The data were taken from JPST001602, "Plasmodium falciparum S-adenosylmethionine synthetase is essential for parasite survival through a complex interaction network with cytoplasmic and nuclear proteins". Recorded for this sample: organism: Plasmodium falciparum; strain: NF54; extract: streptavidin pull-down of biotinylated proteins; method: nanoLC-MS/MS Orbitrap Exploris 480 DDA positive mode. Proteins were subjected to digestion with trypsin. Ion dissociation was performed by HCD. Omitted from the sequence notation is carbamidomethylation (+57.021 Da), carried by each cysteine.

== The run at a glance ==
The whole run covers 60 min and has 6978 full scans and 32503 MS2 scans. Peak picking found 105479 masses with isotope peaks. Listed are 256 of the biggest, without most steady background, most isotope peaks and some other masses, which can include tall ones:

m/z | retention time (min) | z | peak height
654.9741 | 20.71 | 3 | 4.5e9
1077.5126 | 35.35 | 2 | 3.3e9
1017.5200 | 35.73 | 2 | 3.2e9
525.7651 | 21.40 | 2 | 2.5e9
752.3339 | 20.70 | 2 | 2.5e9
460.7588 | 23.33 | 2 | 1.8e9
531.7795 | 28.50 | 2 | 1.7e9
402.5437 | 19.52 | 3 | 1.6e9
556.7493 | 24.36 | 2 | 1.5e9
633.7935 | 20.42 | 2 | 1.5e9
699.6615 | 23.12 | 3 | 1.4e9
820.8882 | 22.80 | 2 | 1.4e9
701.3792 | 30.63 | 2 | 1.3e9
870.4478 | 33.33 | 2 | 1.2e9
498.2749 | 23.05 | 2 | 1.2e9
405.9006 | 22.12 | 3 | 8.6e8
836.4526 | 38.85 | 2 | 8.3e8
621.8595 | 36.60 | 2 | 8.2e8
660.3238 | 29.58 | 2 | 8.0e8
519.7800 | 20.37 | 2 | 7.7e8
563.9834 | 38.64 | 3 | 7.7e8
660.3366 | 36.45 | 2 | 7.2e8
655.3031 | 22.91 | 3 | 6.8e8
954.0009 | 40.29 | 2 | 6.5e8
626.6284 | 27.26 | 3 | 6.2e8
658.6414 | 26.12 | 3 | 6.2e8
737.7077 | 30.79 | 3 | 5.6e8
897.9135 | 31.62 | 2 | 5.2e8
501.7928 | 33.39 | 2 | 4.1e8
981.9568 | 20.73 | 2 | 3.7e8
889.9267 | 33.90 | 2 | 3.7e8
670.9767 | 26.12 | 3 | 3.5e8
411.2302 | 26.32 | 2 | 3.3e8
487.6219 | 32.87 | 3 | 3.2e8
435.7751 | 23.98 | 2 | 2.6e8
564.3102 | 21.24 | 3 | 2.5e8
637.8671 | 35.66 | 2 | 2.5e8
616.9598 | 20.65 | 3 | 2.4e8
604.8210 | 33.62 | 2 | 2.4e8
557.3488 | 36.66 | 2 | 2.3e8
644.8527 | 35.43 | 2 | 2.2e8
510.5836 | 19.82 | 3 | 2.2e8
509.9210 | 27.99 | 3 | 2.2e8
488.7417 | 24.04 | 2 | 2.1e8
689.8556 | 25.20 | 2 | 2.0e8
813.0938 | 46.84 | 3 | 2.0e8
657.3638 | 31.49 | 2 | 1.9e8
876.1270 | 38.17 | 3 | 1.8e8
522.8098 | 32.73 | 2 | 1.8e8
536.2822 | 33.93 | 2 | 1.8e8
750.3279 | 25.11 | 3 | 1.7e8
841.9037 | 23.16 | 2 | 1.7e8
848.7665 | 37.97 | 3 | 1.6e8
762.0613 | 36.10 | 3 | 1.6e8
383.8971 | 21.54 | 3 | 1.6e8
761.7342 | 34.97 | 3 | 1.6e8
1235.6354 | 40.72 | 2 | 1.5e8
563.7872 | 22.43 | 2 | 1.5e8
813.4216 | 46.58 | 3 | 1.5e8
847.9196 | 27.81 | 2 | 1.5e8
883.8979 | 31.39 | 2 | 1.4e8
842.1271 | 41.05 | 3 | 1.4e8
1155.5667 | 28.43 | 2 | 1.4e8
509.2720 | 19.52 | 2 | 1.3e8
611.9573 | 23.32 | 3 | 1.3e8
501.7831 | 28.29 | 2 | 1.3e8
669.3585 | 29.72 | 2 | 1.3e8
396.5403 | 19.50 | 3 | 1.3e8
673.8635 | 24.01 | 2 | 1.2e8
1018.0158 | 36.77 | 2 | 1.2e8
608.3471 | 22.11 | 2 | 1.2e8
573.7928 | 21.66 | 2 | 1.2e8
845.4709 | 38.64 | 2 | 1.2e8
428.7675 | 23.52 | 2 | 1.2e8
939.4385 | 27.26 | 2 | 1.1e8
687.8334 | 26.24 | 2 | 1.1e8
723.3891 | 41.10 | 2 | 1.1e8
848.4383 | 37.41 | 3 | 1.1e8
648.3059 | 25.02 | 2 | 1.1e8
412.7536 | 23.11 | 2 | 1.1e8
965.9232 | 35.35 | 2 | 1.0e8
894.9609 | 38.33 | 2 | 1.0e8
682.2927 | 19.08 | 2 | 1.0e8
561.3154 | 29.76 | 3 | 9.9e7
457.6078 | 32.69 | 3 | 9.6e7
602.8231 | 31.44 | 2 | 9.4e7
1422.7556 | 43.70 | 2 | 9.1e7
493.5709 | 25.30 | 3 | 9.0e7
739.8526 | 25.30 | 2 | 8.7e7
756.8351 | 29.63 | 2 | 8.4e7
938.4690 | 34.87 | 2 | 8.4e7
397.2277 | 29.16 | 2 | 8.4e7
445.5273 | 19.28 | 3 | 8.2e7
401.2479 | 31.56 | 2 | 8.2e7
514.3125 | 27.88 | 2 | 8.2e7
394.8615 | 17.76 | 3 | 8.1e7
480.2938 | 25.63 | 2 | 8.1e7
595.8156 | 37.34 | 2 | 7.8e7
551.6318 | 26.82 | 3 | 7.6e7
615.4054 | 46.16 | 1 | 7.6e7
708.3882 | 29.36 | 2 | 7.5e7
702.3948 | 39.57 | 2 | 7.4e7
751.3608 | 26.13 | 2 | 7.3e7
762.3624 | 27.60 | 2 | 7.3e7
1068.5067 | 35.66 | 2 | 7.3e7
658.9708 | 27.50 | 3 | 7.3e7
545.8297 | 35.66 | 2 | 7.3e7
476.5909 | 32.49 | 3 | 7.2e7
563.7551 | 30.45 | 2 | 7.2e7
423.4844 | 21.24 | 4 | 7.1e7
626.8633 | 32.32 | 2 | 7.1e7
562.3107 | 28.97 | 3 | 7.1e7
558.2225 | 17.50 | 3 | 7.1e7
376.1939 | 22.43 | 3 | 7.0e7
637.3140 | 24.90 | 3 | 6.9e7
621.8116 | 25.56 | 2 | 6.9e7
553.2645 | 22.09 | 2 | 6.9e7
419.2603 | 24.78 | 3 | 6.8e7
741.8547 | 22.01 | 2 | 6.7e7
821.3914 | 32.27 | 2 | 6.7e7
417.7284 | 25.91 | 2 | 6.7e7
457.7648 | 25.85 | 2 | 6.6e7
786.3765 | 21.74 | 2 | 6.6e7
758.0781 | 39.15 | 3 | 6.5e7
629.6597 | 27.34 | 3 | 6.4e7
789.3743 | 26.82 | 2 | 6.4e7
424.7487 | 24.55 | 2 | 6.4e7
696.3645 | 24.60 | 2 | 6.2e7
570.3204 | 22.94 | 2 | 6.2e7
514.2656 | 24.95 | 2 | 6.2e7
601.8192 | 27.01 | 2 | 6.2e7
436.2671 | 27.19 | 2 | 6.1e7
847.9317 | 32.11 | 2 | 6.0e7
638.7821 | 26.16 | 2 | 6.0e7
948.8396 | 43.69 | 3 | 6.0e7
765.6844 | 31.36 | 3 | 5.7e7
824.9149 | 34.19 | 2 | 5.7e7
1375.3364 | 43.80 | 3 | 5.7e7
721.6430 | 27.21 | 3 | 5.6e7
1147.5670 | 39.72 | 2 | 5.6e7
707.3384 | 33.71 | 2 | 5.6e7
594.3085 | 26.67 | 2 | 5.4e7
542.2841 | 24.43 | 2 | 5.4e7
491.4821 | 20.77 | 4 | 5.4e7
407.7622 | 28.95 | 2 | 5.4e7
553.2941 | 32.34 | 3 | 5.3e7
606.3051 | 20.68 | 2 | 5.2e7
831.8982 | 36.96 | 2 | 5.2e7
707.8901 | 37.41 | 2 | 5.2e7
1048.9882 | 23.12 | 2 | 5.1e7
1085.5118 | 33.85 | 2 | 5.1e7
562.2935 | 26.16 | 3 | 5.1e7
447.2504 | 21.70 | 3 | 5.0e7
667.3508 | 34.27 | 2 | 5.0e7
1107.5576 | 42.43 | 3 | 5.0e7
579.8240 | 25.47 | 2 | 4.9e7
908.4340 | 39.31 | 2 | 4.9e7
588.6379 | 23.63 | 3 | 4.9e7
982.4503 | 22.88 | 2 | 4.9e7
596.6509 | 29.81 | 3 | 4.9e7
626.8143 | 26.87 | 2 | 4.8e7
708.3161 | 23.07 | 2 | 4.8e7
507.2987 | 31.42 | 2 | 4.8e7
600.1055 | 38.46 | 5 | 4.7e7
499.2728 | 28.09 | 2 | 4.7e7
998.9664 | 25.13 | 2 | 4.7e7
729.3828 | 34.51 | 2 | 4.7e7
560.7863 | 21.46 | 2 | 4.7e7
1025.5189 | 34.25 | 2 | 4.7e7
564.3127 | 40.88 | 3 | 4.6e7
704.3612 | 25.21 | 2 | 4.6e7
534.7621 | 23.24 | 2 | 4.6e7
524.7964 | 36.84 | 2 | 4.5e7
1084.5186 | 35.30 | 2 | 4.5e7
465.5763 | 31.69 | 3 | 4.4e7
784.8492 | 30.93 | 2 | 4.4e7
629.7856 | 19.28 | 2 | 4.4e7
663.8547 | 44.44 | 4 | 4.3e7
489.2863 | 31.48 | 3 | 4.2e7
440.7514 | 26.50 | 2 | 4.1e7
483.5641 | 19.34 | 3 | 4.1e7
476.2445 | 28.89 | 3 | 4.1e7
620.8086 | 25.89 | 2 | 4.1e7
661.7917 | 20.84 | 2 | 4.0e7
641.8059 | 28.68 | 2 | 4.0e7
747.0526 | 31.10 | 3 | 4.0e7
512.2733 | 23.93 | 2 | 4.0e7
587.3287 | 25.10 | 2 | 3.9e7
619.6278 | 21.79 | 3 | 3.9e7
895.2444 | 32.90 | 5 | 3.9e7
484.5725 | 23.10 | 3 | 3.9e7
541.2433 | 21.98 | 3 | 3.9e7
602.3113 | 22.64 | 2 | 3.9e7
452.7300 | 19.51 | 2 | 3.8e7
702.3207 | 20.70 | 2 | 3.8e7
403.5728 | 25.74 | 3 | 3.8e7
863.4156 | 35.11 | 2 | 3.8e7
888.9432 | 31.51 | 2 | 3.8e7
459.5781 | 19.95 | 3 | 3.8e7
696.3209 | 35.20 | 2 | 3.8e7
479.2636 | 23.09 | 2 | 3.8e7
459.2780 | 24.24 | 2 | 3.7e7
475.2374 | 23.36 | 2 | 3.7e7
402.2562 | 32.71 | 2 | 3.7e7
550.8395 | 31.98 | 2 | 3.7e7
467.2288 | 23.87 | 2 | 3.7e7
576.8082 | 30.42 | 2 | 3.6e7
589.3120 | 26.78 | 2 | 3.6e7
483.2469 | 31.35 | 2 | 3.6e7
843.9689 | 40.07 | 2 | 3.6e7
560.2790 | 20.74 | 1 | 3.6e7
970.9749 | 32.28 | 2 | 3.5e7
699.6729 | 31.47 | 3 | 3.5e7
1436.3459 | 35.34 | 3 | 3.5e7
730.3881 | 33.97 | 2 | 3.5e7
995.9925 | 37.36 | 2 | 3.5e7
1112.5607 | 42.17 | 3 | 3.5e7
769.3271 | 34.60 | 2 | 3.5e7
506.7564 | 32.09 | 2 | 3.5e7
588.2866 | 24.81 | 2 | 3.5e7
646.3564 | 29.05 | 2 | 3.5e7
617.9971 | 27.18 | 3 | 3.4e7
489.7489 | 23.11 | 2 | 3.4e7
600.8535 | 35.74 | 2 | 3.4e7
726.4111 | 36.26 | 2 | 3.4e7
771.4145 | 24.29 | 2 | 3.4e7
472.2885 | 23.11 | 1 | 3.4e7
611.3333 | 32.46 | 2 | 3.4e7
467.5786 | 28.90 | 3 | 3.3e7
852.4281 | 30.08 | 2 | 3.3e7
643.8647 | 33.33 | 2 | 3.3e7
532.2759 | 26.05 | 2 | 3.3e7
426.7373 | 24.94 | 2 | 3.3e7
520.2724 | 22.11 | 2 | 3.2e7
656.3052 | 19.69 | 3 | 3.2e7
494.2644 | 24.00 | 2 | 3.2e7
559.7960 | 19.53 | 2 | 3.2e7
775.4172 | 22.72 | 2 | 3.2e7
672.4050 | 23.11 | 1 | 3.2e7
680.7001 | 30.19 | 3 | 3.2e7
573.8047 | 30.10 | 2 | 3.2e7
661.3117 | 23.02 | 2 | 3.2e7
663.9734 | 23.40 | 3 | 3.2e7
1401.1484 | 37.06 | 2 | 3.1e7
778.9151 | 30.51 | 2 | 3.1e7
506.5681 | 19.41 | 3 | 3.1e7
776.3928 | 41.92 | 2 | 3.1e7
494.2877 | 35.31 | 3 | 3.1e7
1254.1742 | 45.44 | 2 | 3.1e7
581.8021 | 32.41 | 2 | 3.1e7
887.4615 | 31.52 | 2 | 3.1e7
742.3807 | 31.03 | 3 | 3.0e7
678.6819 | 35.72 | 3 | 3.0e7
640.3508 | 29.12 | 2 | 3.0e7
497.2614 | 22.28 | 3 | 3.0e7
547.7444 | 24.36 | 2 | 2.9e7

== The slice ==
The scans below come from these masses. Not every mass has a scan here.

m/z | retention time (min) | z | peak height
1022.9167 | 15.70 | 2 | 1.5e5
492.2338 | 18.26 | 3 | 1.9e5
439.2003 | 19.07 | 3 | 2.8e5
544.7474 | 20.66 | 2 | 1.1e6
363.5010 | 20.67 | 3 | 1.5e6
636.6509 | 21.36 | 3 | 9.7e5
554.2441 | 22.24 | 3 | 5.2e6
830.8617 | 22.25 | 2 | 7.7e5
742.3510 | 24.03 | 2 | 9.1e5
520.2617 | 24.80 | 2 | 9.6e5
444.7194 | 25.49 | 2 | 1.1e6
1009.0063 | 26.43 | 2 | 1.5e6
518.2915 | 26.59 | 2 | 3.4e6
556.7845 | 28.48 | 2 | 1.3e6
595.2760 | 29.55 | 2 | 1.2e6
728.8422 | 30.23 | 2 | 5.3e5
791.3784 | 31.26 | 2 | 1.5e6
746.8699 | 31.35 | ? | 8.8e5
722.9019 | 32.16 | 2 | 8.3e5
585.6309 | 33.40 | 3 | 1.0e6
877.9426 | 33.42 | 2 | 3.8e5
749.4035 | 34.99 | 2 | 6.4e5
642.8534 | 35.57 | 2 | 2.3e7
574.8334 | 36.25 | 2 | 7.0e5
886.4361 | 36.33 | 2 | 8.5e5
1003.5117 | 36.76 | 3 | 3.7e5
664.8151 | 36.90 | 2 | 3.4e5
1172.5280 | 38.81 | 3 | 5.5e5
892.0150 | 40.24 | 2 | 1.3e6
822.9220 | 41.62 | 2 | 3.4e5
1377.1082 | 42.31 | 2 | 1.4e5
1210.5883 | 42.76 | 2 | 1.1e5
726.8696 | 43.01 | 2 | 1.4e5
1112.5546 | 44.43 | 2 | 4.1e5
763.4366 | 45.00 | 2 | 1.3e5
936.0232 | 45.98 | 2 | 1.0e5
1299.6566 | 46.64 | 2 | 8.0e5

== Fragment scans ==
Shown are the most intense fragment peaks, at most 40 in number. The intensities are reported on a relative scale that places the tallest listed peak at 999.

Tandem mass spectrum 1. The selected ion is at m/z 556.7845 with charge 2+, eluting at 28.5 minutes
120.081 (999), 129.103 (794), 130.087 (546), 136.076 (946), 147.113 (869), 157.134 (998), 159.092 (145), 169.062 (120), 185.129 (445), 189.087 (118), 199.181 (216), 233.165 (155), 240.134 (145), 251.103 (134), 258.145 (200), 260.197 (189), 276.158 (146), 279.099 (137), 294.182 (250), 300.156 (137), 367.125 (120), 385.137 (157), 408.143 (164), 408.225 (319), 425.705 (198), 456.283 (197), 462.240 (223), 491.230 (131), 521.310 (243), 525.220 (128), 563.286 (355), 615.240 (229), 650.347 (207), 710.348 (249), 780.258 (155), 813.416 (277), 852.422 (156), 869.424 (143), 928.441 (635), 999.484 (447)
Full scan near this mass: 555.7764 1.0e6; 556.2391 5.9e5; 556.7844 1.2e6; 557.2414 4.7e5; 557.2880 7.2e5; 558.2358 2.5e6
Identified fragments: Imm-F = 120.081, y(1)-H2O = 129.103, y(1)-NH3 = 130.087, Imm-Y = 136.076, y(1) = 147.113, a(2) = 157.134, b(2) = 185.129, int DY-CO = 251.103, int DY = 279.099, y(2) = 294.182, b(3) = 300.156, int DYE = 408.143, y(3) = 408.225, y(4) = 521.310, y(5) = 650.347, y(6) = 813.416, y(7) = 928.441, y(8) = 999.484
Proposed peptides:
  LADYELNFK: 99%

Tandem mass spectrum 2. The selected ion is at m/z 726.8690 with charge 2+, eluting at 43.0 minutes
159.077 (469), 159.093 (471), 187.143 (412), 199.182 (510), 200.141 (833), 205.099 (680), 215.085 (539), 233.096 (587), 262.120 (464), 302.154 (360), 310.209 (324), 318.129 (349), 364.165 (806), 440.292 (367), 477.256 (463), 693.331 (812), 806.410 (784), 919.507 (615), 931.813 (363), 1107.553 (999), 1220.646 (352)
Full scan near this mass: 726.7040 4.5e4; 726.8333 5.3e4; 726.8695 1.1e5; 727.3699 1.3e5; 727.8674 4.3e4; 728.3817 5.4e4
Identified fragments: a(2) = 205.099, b(2)-H2O = 215.085, b(2) = 233.096, int IGM = 302.154, y(3) = 364.165, y(4) = 477.256, y(6) = 693.331, y(7) = 806.410, y(8) = 919.507, y(10) = 1107.553, y(11) = 1220.646
Proposed peptides:
  MTIGMLIESICGK: 99%

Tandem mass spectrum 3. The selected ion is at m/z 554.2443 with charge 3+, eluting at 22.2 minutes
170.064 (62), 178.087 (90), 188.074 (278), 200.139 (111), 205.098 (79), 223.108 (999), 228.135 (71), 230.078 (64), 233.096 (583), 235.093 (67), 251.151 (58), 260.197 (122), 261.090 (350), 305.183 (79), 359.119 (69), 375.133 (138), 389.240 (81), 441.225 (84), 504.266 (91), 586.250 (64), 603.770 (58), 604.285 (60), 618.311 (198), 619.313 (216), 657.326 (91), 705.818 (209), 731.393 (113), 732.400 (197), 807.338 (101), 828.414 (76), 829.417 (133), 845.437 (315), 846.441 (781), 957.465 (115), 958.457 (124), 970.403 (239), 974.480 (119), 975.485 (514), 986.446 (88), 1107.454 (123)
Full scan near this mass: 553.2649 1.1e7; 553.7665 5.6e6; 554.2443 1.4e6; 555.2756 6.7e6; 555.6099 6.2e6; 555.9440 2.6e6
Identified fragments: y(2)-H2O = 200.139, a(2) = 223.108, b(2)-H2O = 233.096, y(3) = 305.183, int GFVH = 441.225, y(10) 2+ = 603.770, y(12) 2+ = 705.818, y(7) = 807.338, y(8) = 970.403, y(9) = 1107.454
Proposed peptides:
  SYGFVHYEDEESAK: 90%

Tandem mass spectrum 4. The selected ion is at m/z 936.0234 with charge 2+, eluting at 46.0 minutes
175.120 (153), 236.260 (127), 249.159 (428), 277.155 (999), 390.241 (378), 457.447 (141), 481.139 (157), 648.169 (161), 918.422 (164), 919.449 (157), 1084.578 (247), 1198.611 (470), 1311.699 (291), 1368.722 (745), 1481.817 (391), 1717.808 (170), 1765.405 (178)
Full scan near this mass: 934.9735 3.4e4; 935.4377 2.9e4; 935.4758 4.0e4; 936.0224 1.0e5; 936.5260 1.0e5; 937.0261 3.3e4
Identified fragments: y(1) = 175.120, a(2) = 249.159, b(2) = 277.155, b(3) = 390.241, y(8) = 1084.578, y(9) = 1198.611, y(10) = 1311.699, y(11) = 1368.722, y(12) = 1481.817
Proposed peptides:
  IYLLGLNYDEYILLR: 99%

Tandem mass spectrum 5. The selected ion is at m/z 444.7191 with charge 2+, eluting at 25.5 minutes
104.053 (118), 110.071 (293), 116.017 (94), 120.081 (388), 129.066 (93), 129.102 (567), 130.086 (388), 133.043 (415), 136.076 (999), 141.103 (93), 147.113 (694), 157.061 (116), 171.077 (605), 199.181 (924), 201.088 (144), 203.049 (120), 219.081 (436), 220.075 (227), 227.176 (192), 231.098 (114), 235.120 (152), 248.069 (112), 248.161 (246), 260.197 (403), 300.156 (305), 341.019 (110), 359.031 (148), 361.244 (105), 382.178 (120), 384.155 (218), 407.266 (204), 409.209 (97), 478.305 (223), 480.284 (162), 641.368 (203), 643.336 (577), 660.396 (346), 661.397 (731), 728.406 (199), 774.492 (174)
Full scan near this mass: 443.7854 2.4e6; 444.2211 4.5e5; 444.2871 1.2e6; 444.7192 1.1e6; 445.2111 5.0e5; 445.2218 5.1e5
Identified fragments: Imm-F = 120.081, y(1)-H2O = 129.102, y(1)-NH3 = 130.086, a(1) = 133.043, Imm-Y = 136.076, y(1) = 147.113, a(2) = 220.075, b(2) = 248.069, y(2) = 260.197, int YAF = 382.178, y(3) = 407.266, y(4) = 478.305, y(5) = 641.368, y(6) = 728.406
Proposed peptides:
  CSYAFLK: 99%

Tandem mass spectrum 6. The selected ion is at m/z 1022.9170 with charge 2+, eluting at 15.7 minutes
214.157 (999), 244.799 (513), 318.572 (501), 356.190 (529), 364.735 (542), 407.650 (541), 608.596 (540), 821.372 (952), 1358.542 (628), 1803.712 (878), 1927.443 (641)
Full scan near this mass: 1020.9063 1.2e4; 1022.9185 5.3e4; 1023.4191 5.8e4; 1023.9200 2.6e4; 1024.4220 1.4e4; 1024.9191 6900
Identified fragments: a(2) = 214.157, b(3) = 356.190, y(7) = 821.372, y(12) = 1358.542, y(16) = 1803.712
Proposed peptides:
  QINDSEGDDSYTNDENTK: 60%

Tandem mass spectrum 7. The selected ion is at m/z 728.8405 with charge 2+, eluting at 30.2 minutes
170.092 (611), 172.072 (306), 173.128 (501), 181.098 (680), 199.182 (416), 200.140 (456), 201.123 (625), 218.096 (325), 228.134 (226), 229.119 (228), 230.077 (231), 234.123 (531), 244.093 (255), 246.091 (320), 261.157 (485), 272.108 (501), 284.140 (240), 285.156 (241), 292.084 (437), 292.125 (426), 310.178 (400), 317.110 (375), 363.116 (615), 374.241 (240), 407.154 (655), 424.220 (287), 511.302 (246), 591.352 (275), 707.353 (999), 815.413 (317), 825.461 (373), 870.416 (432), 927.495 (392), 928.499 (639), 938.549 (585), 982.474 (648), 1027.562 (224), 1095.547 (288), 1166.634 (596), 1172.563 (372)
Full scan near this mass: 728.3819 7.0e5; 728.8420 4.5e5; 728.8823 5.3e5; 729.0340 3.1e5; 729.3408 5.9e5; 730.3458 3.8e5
Identified fragments: a(2) = 218.096, b(2) = 246.091, y(2) = 261.157, y(3) = 424.220, y(5) = 707.353, y(6) = 870.416
Proposed peptides:
  NMNNLYPWYNK: 99%

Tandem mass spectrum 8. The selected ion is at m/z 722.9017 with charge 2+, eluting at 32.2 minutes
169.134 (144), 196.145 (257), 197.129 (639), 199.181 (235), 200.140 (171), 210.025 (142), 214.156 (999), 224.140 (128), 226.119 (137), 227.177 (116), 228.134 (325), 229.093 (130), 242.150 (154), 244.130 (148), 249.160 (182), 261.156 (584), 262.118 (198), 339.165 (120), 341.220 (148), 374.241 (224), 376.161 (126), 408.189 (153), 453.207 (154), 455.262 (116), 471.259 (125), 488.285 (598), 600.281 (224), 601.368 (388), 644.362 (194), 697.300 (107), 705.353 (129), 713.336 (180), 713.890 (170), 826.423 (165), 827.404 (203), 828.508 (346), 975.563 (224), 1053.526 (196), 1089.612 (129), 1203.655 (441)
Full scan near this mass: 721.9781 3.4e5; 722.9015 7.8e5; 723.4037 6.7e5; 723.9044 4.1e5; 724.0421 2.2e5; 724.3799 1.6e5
Identified fragments: int II-CO = 199.181, int IN-CO = 200.140, a(2) = 214.156, b(2)-H2O = 224.140, int II = 227.177, int IN = 228.134, int NN = 229.093, b(2) = 242.150, y(2)-NH3 = 244.130, y(2) = 261.156, int NF = 262.118, b(3)-NH3 = 339.165, int NII = 341.220, y(3) = 374.241, int NNF = 376.161, b(4)-NH3 = 453.207, int NIIN = 455.262, y(4)-NH3 = 471.259, y(4) = 488.285, b(5)-NH3 = 600.281, y(5) = 601.368, b(6)-H2O = 713.336, precursor-H2O 2+ = 713.890, b(7)-H2O = 826.423, b(7)-NH3 = 827.404, y(8) = 975.563, y(9) = 1089.612, y(10) = 1203.655
Proposed peptides:
  QINNFNIININK: 99%

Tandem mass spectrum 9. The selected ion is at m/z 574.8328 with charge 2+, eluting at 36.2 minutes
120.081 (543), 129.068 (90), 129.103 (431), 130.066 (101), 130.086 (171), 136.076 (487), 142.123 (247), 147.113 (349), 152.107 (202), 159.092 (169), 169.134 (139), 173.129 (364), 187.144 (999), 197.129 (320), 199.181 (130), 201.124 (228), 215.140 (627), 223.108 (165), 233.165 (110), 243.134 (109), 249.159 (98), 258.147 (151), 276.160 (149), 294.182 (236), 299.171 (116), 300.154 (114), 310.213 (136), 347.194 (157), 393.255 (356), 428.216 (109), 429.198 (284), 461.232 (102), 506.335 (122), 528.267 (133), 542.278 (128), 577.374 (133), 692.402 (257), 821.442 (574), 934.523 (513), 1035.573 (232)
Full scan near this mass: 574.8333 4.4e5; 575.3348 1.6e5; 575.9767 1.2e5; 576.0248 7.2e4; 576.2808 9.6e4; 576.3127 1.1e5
Identified fragments: Imm-F = 120.081, y(1)-H2O = 129.103, y(1)-NH3 = 130.086, y(1) = 147.113, a(2) = 187.144, b(2)-H2O = 197.129, b(2) = 215.140, int LE = 243.134, y(2) = 294.182, int DAI = 300.154, b(3)-H2O = 310.213, y(3) = 393.255, int LEDA = 429.198, y(4) = 506.335, y(5) = 577.374, y(6) = 692.402, y(7) = 821.442, y(8) = 934.523, y(9) = 1035.573
Proposed peptides:
  LTLEDAIVFK: 99%

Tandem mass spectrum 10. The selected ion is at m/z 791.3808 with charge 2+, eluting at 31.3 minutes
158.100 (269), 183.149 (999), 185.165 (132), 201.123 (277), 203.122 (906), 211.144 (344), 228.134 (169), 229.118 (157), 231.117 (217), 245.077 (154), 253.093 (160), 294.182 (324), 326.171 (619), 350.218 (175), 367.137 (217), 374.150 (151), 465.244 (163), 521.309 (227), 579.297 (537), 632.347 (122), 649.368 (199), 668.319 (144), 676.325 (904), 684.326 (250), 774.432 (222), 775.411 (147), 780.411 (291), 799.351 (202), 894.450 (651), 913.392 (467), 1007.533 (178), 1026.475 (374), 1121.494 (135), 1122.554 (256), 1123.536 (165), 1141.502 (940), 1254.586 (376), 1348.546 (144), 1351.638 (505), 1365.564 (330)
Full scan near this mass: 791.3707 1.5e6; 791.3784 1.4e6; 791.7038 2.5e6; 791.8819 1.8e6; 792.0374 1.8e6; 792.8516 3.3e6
Identified fragments: a(2) = 203.122, b(2) = 231.117, int PLD = 326.171, y(12) 2+ = 676.325, y(6) = 684.326, y(7) = 799.351, y(8) = 913.392, y(9) = 1026.475, y(10) = 1141.502, y(11) = 1254.586, y(12) = 1351.638
Proposed peptides:
  MVPLDLNDSSSFEK: 98%
Probably co-isolated: IVHDNPDTNDEDINMQNLFK (3+, m/z 791.37): y(2) = 294.182, b(3) = 350.218, b(4) = 465.244, y(4) = 521.309, y(5) = 649.368, y(6) = 780.411, y(7) = 894.450, y(8) = 1007.533, b(10) = 1121.494, b(12) = 1365.564

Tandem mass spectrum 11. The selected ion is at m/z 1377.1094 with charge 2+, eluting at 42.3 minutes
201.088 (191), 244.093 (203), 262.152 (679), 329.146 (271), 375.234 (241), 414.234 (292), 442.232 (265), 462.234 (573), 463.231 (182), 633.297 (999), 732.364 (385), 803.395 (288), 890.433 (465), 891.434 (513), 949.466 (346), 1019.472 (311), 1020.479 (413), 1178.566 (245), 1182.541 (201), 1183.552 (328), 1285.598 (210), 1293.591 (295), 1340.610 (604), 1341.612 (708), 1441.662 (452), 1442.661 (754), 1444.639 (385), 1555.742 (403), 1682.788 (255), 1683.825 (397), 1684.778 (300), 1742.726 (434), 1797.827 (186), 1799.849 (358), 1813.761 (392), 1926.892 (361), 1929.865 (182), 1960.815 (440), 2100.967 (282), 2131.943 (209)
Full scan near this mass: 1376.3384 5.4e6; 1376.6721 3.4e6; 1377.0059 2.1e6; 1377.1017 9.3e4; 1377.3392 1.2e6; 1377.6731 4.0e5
Identified fragments: y(2) = 262.152, y(3) = 375.234, y(7) = 949.466, y(8) = 1020.479, y(10) = 1178.566, y(11) = 1293.591, y(15) = 1742.726, y(16) = 1813.761, y(17) = 1960.815
Proposed peptides:
  FGMISSGIFASCSDDGTACIWDISR: 90%

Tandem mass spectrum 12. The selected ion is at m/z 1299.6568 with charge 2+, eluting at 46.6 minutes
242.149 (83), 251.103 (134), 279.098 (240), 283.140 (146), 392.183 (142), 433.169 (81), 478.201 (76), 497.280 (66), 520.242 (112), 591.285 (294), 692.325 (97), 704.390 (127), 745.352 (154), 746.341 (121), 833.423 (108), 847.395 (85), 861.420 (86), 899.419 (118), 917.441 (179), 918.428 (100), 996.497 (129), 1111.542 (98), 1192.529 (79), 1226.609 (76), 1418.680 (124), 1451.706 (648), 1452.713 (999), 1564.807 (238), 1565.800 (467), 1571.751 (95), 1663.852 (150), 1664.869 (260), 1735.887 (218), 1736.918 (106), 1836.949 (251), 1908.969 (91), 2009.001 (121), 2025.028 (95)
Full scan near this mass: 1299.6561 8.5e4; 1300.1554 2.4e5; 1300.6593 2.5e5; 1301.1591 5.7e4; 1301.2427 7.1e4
Identified fragments: int IQ = 242.149, a(2) = 251.103, b(2) = 279.098, b(3) = 392.183, b(4) = 520.242, b(5) = 591.285, b(6) = 692.325, y(6) = 704.390, b(7)-H2O = 745.352, b(7)-NH3 = 746.341, y(7) = 833.423, b(8)-NH3 = 847.395, b(9)-H2O = 917.441, b(9)-NH3 = 918.428, y(8) = 996.497, y(12) = 1451.706, y(12) isotope = 1452.713, y(13) = 1564.807, y(14) = 1663.852, y(14) isotope = 1664.869
Proposed peptides:
  DYIQATATAVLPMLNYELSDEIK: 99%

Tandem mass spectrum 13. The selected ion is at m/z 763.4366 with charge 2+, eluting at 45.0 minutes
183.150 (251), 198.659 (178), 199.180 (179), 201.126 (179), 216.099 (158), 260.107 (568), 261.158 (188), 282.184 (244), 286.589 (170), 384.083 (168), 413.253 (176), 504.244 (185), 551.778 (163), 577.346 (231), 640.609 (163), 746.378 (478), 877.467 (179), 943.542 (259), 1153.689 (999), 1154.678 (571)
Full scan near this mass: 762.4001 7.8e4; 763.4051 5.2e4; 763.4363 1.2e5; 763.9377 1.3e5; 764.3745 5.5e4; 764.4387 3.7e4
Identified fragments: b(2) = 260.107, int LAP = 282.184, y(10) 2+ = 577.346, y(8) = 943.542, y(10) = 1153.689
Proposed peptides:
  VCLPICLILAPTR: 90%

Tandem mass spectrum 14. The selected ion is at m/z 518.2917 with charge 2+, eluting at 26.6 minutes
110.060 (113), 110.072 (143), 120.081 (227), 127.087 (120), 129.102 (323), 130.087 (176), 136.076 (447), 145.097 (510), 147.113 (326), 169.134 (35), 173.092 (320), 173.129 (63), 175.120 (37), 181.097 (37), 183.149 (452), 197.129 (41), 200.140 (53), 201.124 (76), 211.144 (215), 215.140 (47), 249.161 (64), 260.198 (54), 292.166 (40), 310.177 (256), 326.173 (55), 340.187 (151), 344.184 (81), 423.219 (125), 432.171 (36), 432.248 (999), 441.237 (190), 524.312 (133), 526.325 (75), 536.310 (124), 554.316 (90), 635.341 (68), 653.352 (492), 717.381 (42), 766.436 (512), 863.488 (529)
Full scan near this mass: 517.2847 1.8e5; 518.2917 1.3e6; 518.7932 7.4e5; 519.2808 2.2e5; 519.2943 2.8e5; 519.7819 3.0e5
Identified fragments: y(1)-H2O = 129.102, y(1)-NH3 = 130.087, Imm-Y = 136.076, a(2) = 145.097, y(1) = 147.113, b(2) = 173.092, int PL-CO = 183.149, int TI-H2O = 197.129, int PL = 211.144, int TI = 215.140, y(2)-H2O = 292.166, y(2) = 310.177, int LET-H2O = 326.173, int PLE = 340.187, int LET = 344.184, y(7) 2+ = 432.248, int TPLE = 441.237, y(4) = 524.312, int PLETI = 554.316, y(5)-H2O = 635.341, y(5) = 653.352, int PLETIY = 717.381, y(6) = 766.436, y(7) = 863.488
Proposed peptides:
  ATPLETIYK: 99%

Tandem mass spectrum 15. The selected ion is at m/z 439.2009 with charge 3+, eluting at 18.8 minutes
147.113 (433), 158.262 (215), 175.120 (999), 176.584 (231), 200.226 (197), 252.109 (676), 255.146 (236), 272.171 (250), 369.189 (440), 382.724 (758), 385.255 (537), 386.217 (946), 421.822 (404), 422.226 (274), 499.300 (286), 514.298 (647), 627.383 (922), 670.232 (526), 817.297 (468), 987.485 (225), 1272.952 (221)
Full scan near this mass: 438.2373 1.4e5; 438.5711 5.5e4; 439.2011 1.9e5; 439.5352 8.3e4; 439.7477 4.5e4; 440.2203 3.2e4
Identified fragments: y(1) = 175.120, y(2)-NH3 = 255.146, y(2) = 272.171, y(3)-NH3 = 369.189, y(3) = 386.217, y(4) = 499.300, b(5) = 670.232, b(6) = 817.297
Proposed peptides:
  CEHENFINPR: 99%

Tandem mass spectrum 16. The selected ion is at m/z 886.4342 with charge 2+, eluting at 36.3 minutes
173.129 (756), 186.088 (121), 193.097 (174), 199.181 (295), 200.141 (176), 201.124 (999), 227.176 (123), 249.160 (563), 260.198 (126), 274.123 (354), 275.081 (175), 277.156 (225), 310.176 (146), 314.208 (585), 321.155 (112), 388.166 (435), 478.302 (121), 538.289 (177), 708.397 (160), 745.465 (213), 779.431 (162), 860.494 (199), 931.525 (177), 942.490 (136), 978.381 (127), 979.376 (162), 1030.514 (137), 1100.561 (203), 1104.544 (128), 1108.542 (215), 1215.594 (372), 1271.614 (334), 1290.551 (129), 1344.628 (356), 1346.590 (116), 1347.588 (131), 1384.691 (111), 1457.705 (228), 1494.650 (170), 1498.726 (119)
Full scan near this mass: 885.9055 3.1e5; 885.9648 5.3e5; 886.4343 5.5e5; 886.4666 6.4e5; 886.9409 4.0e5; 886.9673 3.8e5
Identified fragments: b(2) = 274.123, y(2) = 310.176, b(3) = 388.166, y(4) = 538.289, y(9) = 1108.542, y(10) = 1271.614, y(11) = 1384.691, y(12) = 1498.726
Proposed peptides:
  ICNLYNDDLLDIYK: 90%
Probably co-isolated: TVILEDGTYATEAFLK (2+, m/z 885.96): b(2) = 201.124, y(2) = 260.198, b(3) = 314.208, y(4) = 478.302, y(6) = 708.397, y(7) = 779.431, y(8) = 942.490, y(10) = 1100.561, y(11) = 1215.594, y(12) = 1344.628, y(13) = 1457.705

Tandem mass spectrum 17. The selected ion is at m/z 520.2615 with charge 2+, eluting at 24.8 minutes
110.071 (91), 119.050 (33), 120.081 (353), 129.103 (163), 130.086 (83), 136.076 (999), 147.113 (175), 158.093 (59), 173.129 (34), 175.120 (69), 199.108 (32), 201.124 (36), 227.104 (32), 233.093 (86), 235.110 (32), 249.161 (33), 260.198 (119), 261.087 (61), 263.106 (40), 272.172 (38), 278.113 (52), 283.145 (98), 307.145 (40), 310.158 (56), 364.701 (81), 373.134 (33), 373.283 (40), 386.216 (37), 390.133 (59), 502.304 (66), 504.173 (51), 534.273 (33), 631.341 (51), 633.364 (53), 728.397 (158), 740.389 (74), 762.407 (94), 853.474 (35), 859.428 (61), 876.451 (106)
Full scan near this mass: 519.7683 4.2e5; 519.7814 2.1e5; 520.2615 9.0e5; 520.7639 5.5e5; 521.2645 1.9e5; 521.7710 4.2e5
Identified fragments: y(1)-H2O = 129.103, y(1)-NH3 = 130.086, Imm-Y = 136.076, y(1) = 147.113, y(2) = 260.198, b(2)-NH3 = 261.087, b(2) = 278.113, int NEE = 373.134, y(3) = 373.283, b(3)-NH3 = 390.133, y(5) = 633.364, y(6) = 762.407, y(7)-NH3 = 859.428, y(7) = 876.451
Proposed peptides:
  YNEEMILK: 99%

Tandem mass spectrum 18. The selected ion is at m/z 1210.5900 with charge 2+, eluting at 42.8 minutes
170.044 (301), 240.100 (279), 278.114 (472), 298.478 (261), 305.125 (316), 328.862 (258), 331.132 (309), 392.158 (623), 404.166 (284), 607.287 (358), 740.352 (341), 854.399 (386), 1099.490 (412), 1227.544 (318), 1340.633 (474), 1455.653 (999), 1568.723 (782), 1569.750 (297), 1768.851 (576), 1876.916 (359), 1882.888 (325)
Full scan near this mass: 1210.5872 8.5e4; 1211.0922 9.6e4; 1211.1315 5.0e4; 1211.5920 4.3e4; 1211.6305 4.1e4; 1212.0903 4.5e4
Identified fragments: b(2) = 278.114, b(3) = 392.158, y(6) = 740.352, y(7) = 854.399, y(9) = 1099.490, y(10) = 1227.544, y(11) = 1340.633, y(12) = 1455.653, y(13) = 1568.723, y(15) = 1768.851
Proposed peptides:
  YNNFLSLLDIQNMNNTTNYK: 99%

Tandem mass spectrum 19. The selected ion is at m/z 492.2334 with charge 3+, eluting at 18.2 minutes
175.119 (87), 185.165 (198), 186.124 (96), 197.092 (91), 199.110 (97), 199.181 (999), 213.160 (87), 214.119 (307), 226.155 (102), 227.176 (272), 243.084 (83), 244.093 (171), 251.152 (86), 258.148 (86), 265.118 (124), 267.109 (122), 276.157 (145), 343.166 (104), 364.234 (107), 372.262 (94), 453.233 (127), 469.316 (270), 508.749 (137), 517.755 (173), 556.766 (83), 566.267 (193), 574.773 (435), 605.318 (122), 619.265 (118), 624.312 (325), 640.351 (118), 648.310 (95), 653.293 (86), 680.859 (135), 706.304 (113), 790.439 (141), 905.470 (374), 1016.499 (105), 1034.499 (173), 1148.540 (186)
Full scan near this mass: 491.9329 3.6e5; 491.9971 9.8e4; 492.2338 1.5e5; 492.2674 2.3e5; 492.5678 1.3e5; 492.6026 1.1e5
Identified fragments: a(2) = 199.181, b(2) = 227.176, y(2)-H2O = 258.148, y(2) = 276.157, b(3) = 364.234, y(5) = 619.265, b(5) = 640.351, y(6) = 706.304
Proposed peptides:
  LIHEFESNNDEK: 90%

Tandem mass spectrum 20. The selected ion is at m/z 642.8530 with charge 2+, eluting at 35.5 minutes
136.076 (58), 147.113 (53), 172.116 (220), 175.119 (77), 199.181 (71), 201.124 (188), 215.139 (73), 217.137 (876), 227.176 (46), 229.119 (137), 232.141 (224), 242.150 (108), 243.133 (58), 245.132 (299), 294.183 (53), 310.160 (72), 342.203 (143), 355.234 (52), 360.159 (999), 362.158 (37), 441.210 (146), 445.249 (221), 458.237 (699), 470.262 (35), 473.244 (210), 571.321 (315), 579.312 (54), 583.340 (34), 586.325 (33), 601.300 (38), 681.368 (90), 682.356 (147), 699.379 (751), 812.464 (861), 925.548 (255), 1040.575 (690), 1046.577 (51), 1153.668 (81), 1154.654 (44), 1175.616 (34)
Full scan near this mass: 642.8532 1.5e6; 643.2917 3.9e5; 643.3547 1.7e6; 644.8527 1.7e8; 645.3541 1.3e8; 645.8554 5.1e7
Identified fragments: y(1) = 175.119, int II-CO = 199.181, int LD-CO = 201.124, a(2) = 217.137, int II = 227.176, int LD = 229.119, y(2) = 232.141, int IQ = 242.150, b(2) = 245.132, int LDI = 342.203, int IIQ = 355.234, b(3) = 360.159, y(4)-NH3 = 441.210, a(4) = 445.249, y(4) = 458.237, int DIIQ = 470.262, b(4) = 473.244, y(5) = 571.321, b(5) = 586.325, y(6)-H2O = 681.368, y(6)-NH3 = 682.356, y(6) = 699.379, y(7) = 812.464, y(8) = 925.548, y(9) = 1040.575, y(10) = 1153.668
Proposed peptides:
  MLDIIQIPEGR: 99%

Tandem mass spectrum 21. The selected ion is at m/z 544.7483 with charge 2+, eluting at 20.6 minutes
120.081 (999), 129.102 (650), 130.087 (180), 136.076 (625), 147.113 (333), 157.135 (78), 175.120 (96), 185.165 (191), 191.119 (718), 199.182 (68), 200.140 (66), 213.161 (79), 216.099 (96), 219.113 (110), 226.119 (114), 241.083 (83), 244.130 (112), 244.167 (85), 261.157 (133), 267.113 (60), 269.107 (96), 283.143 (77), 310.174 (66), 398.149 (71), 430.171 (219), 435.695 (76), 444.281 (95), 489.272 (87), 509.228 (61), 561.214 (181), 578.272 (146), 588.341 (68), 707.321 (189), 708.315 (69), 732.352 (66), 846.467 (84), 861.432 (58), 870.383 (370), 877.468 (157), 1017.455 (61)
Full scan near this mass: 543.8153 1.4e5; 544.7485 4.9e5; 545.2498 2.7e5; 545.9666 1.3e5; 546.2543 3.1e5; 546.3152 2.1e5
Identified fragments: Imm-F = 120.081, y(1)-H2O = 129.102, y(1)-NH3 = 130.087, Imm-Y = 136.076, y(1) = 147.113, a(2) = 191.119, b(2) = 219.113, int HM = 269.107, y(2) = 310.174, int EHM = 398.149, int YEH = 430.171, y(6) 2+ = 435.695, y(7) 2+ = 509.228, int YEHM = 561.214, y(4) = 578.272, y(5) = 707.321, y(6) = 870.383, y(7) = 1017.455
Proposed peptides:
  AFYEHMYK: 99%

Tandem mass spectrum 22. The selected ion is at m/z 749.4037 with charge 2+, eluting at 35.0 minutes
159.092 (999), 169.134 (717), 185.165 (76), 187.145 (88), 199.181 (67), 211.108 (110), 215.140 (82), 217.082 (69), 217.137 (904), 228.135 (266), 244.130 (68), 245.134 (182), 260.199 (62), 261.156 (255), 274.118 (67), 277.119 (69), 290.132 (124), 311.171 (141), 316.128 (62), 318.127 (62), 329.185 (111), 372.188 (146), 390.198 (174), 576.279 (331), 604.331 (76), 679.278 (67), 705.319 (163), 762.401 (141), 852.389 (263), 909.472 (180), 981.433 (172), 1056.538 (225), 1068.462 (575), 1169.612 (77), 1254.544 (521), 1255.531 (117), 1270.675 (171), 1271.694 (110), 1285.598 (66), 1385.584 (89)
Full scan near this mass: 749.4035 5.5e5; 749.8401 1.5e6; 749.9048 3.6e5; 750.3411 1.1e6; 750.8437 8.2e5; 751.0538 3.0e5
Identified fragments: b(2)-NH3 = 211.108, b(2) = 228.135, y(2)-H2O = 244.130, b(3)-H2O = 311.171, b(3) = 329.185, y(3)-H2O = 372.188, y(3) = 390.198, y(5) = 604.331, y(7) = 762.401, y(8) = 909.472, y(9) = 1056.538, y(10) = 1169.612, y(11) = 1270.675
Proposed peptides:
  VQTLFFSATLQDK: 99%
Probably co-isolated: IMWSEFEWENK (2+, m/z 749.84): b(2) = 245.134, y(2) = 261.156, y(4) = 576.279, y(5) = 705.319, y(6) = 852.389, y(7) = 981.433, y(8) = 1068.462, y(9) = 1254.544, y(10) = 1385.584

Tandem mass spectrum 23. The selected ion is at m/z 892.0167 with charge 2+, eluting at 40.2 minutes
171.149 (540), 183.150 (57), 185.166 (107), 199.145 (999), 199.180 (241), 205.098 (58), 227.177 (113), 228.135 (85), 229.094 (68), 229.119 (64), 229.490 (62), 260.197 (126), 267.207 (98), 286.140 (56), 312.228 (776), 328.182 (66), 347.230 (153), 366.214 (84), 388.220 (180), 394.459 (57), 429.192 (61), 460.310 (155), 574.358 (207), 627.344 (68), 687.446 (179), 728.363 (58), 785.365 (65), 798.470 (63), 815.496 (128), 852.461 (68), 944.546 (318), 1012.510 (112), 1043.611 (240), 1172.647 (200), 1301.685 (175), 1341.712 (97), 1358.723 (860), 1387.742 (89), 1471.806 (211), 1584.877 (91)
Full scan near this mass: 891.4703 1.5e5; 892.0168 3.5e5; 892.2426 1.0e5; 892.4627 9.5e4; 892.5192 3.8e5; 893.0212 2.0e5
Identified fragments: a(2) = 171.149, b(2) = 199.145, int LI-CO = 199.180, int LI = 227.177, int LN = 228.135, int EV = 229.119, y(2) = 260.197, b(3) = 312.228, y(3) = 347.230, y(4) = 460.310, y(5) = 574.358, y(6) = 687.446, y(7)-NH3 = 798.470, y(7) = 815.496, y(8) = 944.546, y(9) = 1043.611, y(10) = 1172.647, y(11) = 1301.685, y(12)-NH3 = 1341.712, y(12) = 1358.723, y(13) = 1471.806, y(14) = 1584.877
Proposed peptides:
  VVLIGEEVEQLNLSLK: 99%

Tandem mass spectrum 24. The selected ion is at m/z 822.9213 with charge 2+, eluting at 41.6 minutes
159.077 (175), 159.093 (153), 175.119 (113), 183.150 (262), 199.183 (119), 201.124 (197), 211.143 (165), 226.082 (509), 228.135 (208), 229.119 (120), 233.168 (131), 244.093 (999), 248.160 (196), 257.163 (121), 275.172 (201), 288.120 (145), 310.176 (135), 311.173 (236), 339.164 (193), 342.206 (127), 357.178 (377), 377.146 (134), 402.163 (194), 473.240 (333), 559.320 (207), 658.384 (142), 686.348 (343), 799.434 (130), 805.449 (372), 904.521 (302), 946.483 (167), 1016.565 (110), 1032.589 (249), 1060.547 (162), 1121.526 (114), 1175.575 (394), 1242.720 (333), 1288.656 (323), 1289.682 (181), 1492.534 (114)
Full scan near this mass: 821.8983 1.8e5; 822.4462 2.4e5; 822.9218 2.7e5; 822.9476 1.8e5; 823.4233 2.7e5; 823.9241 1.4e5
Identified fragments: int LD-CO = 201.124, b(2)-H2O = 226.082, int NI = 228.135, int LD = 229.119, b(2) = 244.093, y(2) = 310.176, b(3)-H2O = 339.164, b(3) = 357.178, int DNF = 377.146, y(3) = 473.240, y(5) = 686.348, y(6) = 799.434, y(8) = 1060.547, y(9) = 1175.575, y(10) = 1288.656
Proposed peptides:
  ENILDNFINVYYK: 99%

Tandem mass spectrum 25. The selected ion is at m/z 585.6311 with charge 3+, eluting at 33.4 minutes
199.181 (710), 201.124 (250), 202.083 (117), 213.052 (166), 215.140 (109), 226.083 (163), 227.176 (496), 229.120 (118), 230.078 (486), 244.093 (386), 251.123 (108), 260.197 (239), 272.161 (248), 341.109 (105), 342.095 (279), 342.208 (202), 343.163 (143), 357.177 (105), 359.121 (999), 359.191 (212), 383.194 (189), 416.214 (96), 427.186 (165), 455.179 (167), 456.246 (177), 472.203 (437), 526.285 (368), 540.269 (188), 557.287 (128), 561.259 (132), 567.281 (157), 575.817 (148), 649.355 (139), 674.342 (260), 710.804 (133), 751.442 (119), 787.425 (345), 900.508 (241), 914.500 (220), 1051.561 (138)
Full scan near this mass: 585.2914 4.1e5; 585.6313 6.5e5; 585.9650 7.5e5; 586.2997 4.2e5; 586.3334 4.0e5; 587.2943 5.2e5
Identified fragments: a(2) = 202.083, b(2)-NH3 = 213.052, b(2) = 230.078, y(2) = 260.197, y(8) 2+ = 526.285, y(9) 2+ = 575.817, y(10) 2+ = 649.355, y(6) = 751.442, y(7) = 914.500, y(8) = 1051.561
Proposed peptides:
  NDDLFVHYTNIYIK: 98%
Probably co-isolated: TGLLLLSDPDK (2+, m/z 586.33): b(3) = 272.161, y(3) = 359.191, y(6) = 674.342, y(7) = 787.425, y(8) = 900.508

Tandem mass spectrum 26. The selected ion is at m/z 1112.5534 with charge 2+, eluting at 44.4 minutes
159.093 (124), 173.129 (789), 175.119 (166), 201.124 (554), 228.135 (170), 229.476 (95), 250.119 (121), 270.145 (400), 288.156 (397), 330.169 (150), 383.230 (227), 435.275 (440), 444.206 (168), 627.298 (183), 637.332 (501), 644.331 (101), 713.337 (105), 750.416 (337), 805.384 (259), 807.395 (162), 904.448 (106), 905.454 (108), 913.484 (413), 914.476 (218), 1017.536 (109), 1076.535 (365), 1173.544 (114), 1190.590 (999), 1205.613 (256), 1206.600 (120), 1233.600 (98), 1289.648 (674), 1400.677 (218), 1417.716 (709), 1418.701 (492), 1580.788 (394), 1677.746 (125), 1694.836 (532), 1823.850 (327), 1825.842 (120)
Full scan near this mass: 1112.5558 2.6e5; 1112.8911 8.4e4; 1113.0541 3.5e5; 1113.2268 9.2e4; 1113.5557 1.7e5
Identified fragments: a(2) = 173.129, y(1) = 175.119, b(2) = 201.124, int QV = 228.135, b(3)-H2O = 270.145, b(3) = 288.156, int SLE = 330.169, b(4)-H2O = 383.230, y(3) = 435.275, b(6)-NH3 = 627.298, y(5) = 637.332, b(6) = 644.331, y(6) = 750.416, b(7) = 807.395, y(7) = 913.484, y(8) = 1076.535, y(9)-NH3 = 1173.544, y(9) = 1190.590, y(10) = 1289.648, y(11)-NH3 = 1400.677, y(11) = 1417.716, y(12) = 1580.788, y(13) = 1694.836, y(14) = 1823.850
Proposed peptides:
  SISLENYQVNYYISDLFR: 99%

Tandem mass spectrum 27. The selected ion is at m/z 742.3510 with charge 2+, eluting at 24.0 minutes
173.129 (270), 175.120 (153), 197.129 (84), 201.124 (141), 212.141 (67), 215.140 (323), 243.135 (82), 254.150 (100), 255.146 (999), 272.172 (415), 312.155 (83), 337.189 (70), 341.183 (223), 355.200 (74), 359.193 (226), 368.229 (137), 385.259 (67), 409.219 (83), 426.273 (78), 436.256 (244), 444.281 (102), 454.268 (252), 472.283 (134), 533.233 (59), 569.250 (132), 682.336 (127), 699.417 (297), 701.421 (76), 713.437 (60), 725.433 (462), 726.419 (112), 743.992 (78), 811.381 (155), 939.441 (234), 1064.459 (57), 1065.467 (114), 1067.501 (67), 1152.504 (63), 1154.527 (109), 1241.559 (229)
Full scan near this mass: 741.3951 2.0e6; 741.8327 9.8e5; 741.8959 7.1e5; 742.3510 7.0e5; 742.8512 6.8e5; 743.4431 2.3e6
Identified fragments: y(1) = 175.120, a(2) = 215.140, b(2) = 243.135, b(3)-H2O = 312.155, y(3) = 409.219, y(4) = 569.250, y(5) = 682.336, y(6) = 811.381, y(7) = 939.441, y(8) = 1067.501, y(9) = 1154.527, y(10) = 1241.559
Proposed peptides:
  EISSQQELCSFR: 99%

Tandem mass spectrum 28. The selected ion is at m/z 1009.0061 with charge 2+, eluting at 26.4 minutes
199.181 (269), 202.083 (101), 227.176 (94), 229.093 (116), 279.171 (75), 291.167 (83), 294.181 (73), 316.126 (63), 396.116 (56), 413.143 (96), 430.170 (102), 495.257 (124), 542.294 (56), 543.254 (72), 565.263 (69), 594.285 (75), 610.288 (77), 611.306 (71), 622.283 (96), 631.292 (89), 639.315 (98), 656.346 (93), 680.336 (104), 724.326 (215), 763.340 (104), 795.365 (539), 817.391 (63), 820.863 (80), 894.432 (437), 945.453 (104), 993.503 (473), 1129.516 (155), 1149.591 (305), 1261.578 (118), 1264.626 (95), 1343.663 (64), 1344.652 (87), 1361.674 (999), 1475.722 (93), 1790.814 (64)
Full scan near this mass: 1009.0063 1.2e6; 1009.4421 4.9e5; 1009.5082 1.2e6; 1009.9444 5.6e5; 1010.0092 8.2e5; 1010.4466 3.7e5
Identified fragments: a(2) = 199.181, int SN = 202.083, b(2) = 227.176, int NN = 229.093, y(2) = 294.181, int SNN = 316.126, int SNNN = 430.170, y(4) = 495.257, b(5) = 542.294, y(5) = 610.288, b(6)-NH3 = 639.315, y(6) = 724.326, y(7) = 795.365, y(8) = 894.432, y(9) = 993.503, y(11) = 1149.591, y(12) = 1264.626, y(13)-H2O = 1343.663, y(13)-NH3 = 1344.652, y(13) = 1361.674, y(14) = 1475.722
Proposed peptides:
  LISNNNPDGVVVANDSNFK: 99%

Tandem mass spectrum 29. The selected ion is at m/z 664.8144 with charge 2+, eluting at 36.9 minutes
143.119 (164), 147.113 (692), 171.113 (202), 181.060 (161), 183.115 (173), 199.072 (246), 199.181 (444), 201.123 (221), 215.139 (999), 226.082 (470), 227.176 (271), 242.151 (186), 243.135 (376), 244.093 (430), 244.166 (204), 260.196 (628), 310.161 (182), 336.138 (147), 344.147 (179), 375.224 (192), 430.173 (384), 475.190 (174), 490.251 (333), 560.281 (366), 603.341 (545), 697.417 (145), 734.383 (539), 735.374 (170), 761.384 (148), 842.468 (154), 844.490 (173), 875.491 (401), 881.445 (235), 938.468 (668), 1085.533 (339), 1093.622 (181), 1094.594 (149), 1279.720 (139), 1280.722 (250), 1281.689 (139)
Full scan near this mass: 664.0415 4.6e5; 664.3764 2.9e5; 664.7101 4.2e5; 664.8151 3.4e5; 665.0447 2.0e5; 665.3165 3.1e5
Identified fragments: y(1) = 147.113, b(2)-H2O = 226.082, b(2) = 244.093, y(2) = 260.196, int GFM = 336.138, int LDD = 344.147, y(3) = 375.224, b(4)-H2O = 430.173, int MLDD = 475.190, y(4) = 490.251, y(5) = 603.341, y(6) = 734.383, y(7) = 881.445, y(8) = 938.468, y(9) = 1085.533
Proposed peptides:
  ENFGFMLDDIK: 99%

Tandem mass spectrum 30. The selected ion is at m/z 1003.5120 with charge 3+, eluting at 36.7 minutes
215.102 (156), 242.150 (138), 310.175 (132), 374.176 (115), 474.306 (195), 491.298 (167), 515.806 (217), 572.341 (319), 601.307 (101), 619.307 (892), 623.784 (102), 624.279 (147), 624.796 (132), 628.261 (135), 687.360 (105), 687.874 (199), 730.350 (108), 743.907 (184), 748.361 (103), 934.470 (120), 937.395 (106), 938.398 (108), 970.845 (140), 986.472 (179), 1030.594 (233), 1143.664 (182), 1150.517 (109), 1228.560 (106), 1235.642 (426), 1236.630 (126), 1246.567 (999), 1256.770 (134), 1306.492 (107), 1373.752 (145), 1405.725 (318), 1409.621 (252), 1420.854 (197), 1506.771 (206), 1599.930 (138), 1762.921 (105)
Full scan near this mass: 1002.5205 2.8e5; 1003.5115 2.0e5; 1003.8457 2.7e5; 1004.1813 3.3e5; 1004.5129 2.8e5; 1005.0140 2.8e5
Identified fragments: b(2) = 215.102, y(2) = 310.175, int PPPAK = 491.298, y(5)-H2O = 601.307, y(5) = 619.307, y(11) 2+ = 623.784, y(11) 2+ isotope = 624.279, int PNGTEE = 628.261, b(13) 2+ = 687.360, y(6)-H2O = 730.350, b(14) 2+ = 743.907, y(6) = 748.361, y(11)-H2O = 1228.560, b(23)-NH3 2+ = 1235.642, y(11) = 1246.567, b(13) = 1373.752, y(12) = 1409.621, b(15) = 1599.930
Proposed peptides:
  DVEPPPAKPLSLELLYPNGTEEPPDYK: 90%

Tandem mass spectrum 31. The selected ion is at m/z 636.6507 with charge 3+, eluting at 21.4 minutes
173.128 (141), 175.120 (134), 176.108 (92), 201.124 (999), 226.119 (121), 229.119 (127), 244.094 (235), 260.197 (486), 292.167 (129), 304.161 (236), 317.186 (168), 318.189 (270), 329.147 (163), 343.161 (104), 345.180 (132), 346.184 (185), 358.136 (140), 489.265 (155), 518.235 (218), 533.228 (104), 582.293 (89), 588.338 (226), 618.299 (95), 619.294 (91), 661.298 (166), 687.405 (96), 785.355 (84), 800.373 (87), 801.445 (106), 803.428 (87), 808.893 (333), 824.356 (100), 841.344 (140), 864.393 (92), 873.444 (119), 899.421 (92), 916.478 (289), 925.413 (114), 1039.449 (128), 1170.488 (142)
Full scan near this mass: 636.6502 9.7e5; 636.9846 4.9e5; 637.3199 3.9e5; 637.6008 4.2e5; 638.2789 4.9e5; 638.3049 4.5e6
Identified fragments: y(2) = 260.197, b(2) = 292.167, int DNV = 329.147, y(4) = 489.265, y(15) 3+ = 582.293, y(5) = 588.338, y(6) = 687.405, y(14)-NH3 2+ = 800.373, y(7) = 801.445, y(14) 2+ = 808.893, y(8) = 916.478
Proposed peptides:
  YKDDLDNKDNVVNDIK: 90%
Probably co-isolated: DINMEHMNTYQNDER (3+, m/z 637.27): y(1) = 175.120, b(2) = 229.119, y(2) = 304.161, b(3) = 343.161, y(6) = 824.356, y(8) = 1039.449, y(9) = 1170.488

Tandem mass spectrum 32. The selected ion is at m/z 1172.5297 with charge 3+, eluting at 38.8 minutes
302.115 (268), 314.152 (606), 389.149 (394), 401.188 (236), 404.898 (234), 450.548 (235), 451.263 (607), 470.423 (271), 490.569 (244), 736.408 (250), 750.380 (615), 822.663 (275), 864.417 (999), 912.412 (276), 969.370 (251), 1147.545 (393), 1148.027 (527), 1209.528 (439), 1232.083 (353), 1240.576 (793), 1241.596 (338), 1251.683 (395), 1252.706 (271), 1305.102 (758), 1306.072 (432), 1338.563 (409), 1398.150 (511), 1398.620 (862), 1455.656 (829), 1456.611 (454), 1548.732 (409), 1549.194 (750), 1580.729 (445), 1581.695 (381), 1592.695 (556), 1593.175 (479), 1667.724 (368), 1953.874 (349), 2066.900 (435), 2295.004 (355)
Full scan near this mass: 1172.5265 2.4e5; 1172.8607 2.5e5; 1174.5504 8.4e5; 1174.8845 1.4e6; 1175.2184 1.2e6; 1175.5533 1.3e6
Identified fragments: int WD = 302.115, b(3)-H2O = 314.152, int SWD = 389.149, b(4)-H2O = 401.188, y(3) = 451.263, y(6) = 750.380, y(7) = 864.417, y(19) 2+ = 1147.545, y(10) = 1209.528, y(21)-NH3 2+ = 1232.083, y(21) 2+ = 1240.576, y(22) 2+ = 1305.102, y(11) = 1338.563, y(23) 2+ = 1398.150, y(24) 2+ = 1455.656, y(13) = 1580.729, y(17) = 2066.900
Proposed peptides:
  MTVSWDWESVNIDEEINKEETDNPSDYLR with an M+1 precursor: 90%

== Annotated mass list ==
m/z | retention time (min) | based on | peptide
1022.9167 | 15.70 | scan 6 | QINDSEGDDSYTNDENTK (uncertain)
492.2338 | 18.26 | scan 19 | LIHEFESNNDEK
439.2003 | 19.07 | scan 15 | CEHENFINPR
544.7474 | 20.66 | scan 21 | AFYEHMYK
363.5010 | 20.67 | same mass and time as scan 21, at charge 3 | AFYEHMYK
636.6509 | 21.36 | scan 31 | YKDDLDNKDNVVNDIK
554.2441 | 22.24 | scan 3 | SYGFVHYEDEESAK
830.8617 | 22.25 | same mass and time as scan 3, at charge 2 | SYGFVHYEDEESAK
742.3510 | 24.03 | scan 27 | EISSQQELCSFR
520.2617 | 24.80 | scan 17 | YNEEMILK
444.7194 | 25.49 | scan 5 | CSYAFLK
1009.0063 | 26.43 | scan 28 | LISNNNPDGVVVANDSNFK
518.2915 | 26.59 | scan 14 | ATPLETIYK
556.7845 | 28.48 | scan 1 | LADYELNFK
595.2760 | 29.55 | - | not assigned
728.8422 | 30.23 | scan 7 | NMNNLYPWYNK
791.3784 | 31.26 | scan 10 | MVPLDLNDSSSFEK
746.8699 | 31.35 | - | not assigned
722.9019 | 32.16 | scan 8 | QINNFNIININK
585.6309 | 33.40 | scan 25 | NDDLFVHYTNIYIK
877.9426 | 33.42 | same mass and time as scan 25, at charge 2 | NDDLFVHYTNIYIK
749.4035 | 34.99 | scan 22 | VQTLFFSATLQDK
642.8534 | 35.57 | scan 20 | MLDIIQIPEGR
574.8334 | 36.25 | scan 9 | LTLEDAIVFK
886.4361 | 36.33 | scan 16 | ICNLYNDDLLDIYK
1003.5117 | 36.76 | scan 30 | DVEPPPAKPLSLELLYPNGTEEPPDYK
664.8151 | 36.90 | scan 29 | ENFGFMLDDIK
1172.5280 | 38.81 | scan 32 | MTVSWDWESVNIDEEINKEETDNPSDYLR with an M+1 precursor
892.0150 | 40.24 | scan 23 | VVLIGEEVEQLNLSLK
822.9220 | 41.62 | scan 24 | ENILDNFINVYYK
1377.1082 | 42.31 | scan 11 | FGMISSGIFASCSDDGTACIWDISR
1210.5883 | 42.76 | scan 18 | YNNFLSLLDIQNMNNTTNYK
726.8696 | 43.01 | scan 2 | MTIGMLIESICGK
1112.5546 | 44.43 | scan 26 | SISLENYQVNYYISDLFR
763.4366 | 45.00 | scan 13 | VCLPICLILAPTR
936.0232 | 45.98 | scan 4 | IYLLGLNYDEYILLR
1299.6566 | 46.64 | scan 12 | DYIQATATAVLPMLNYELSDEIK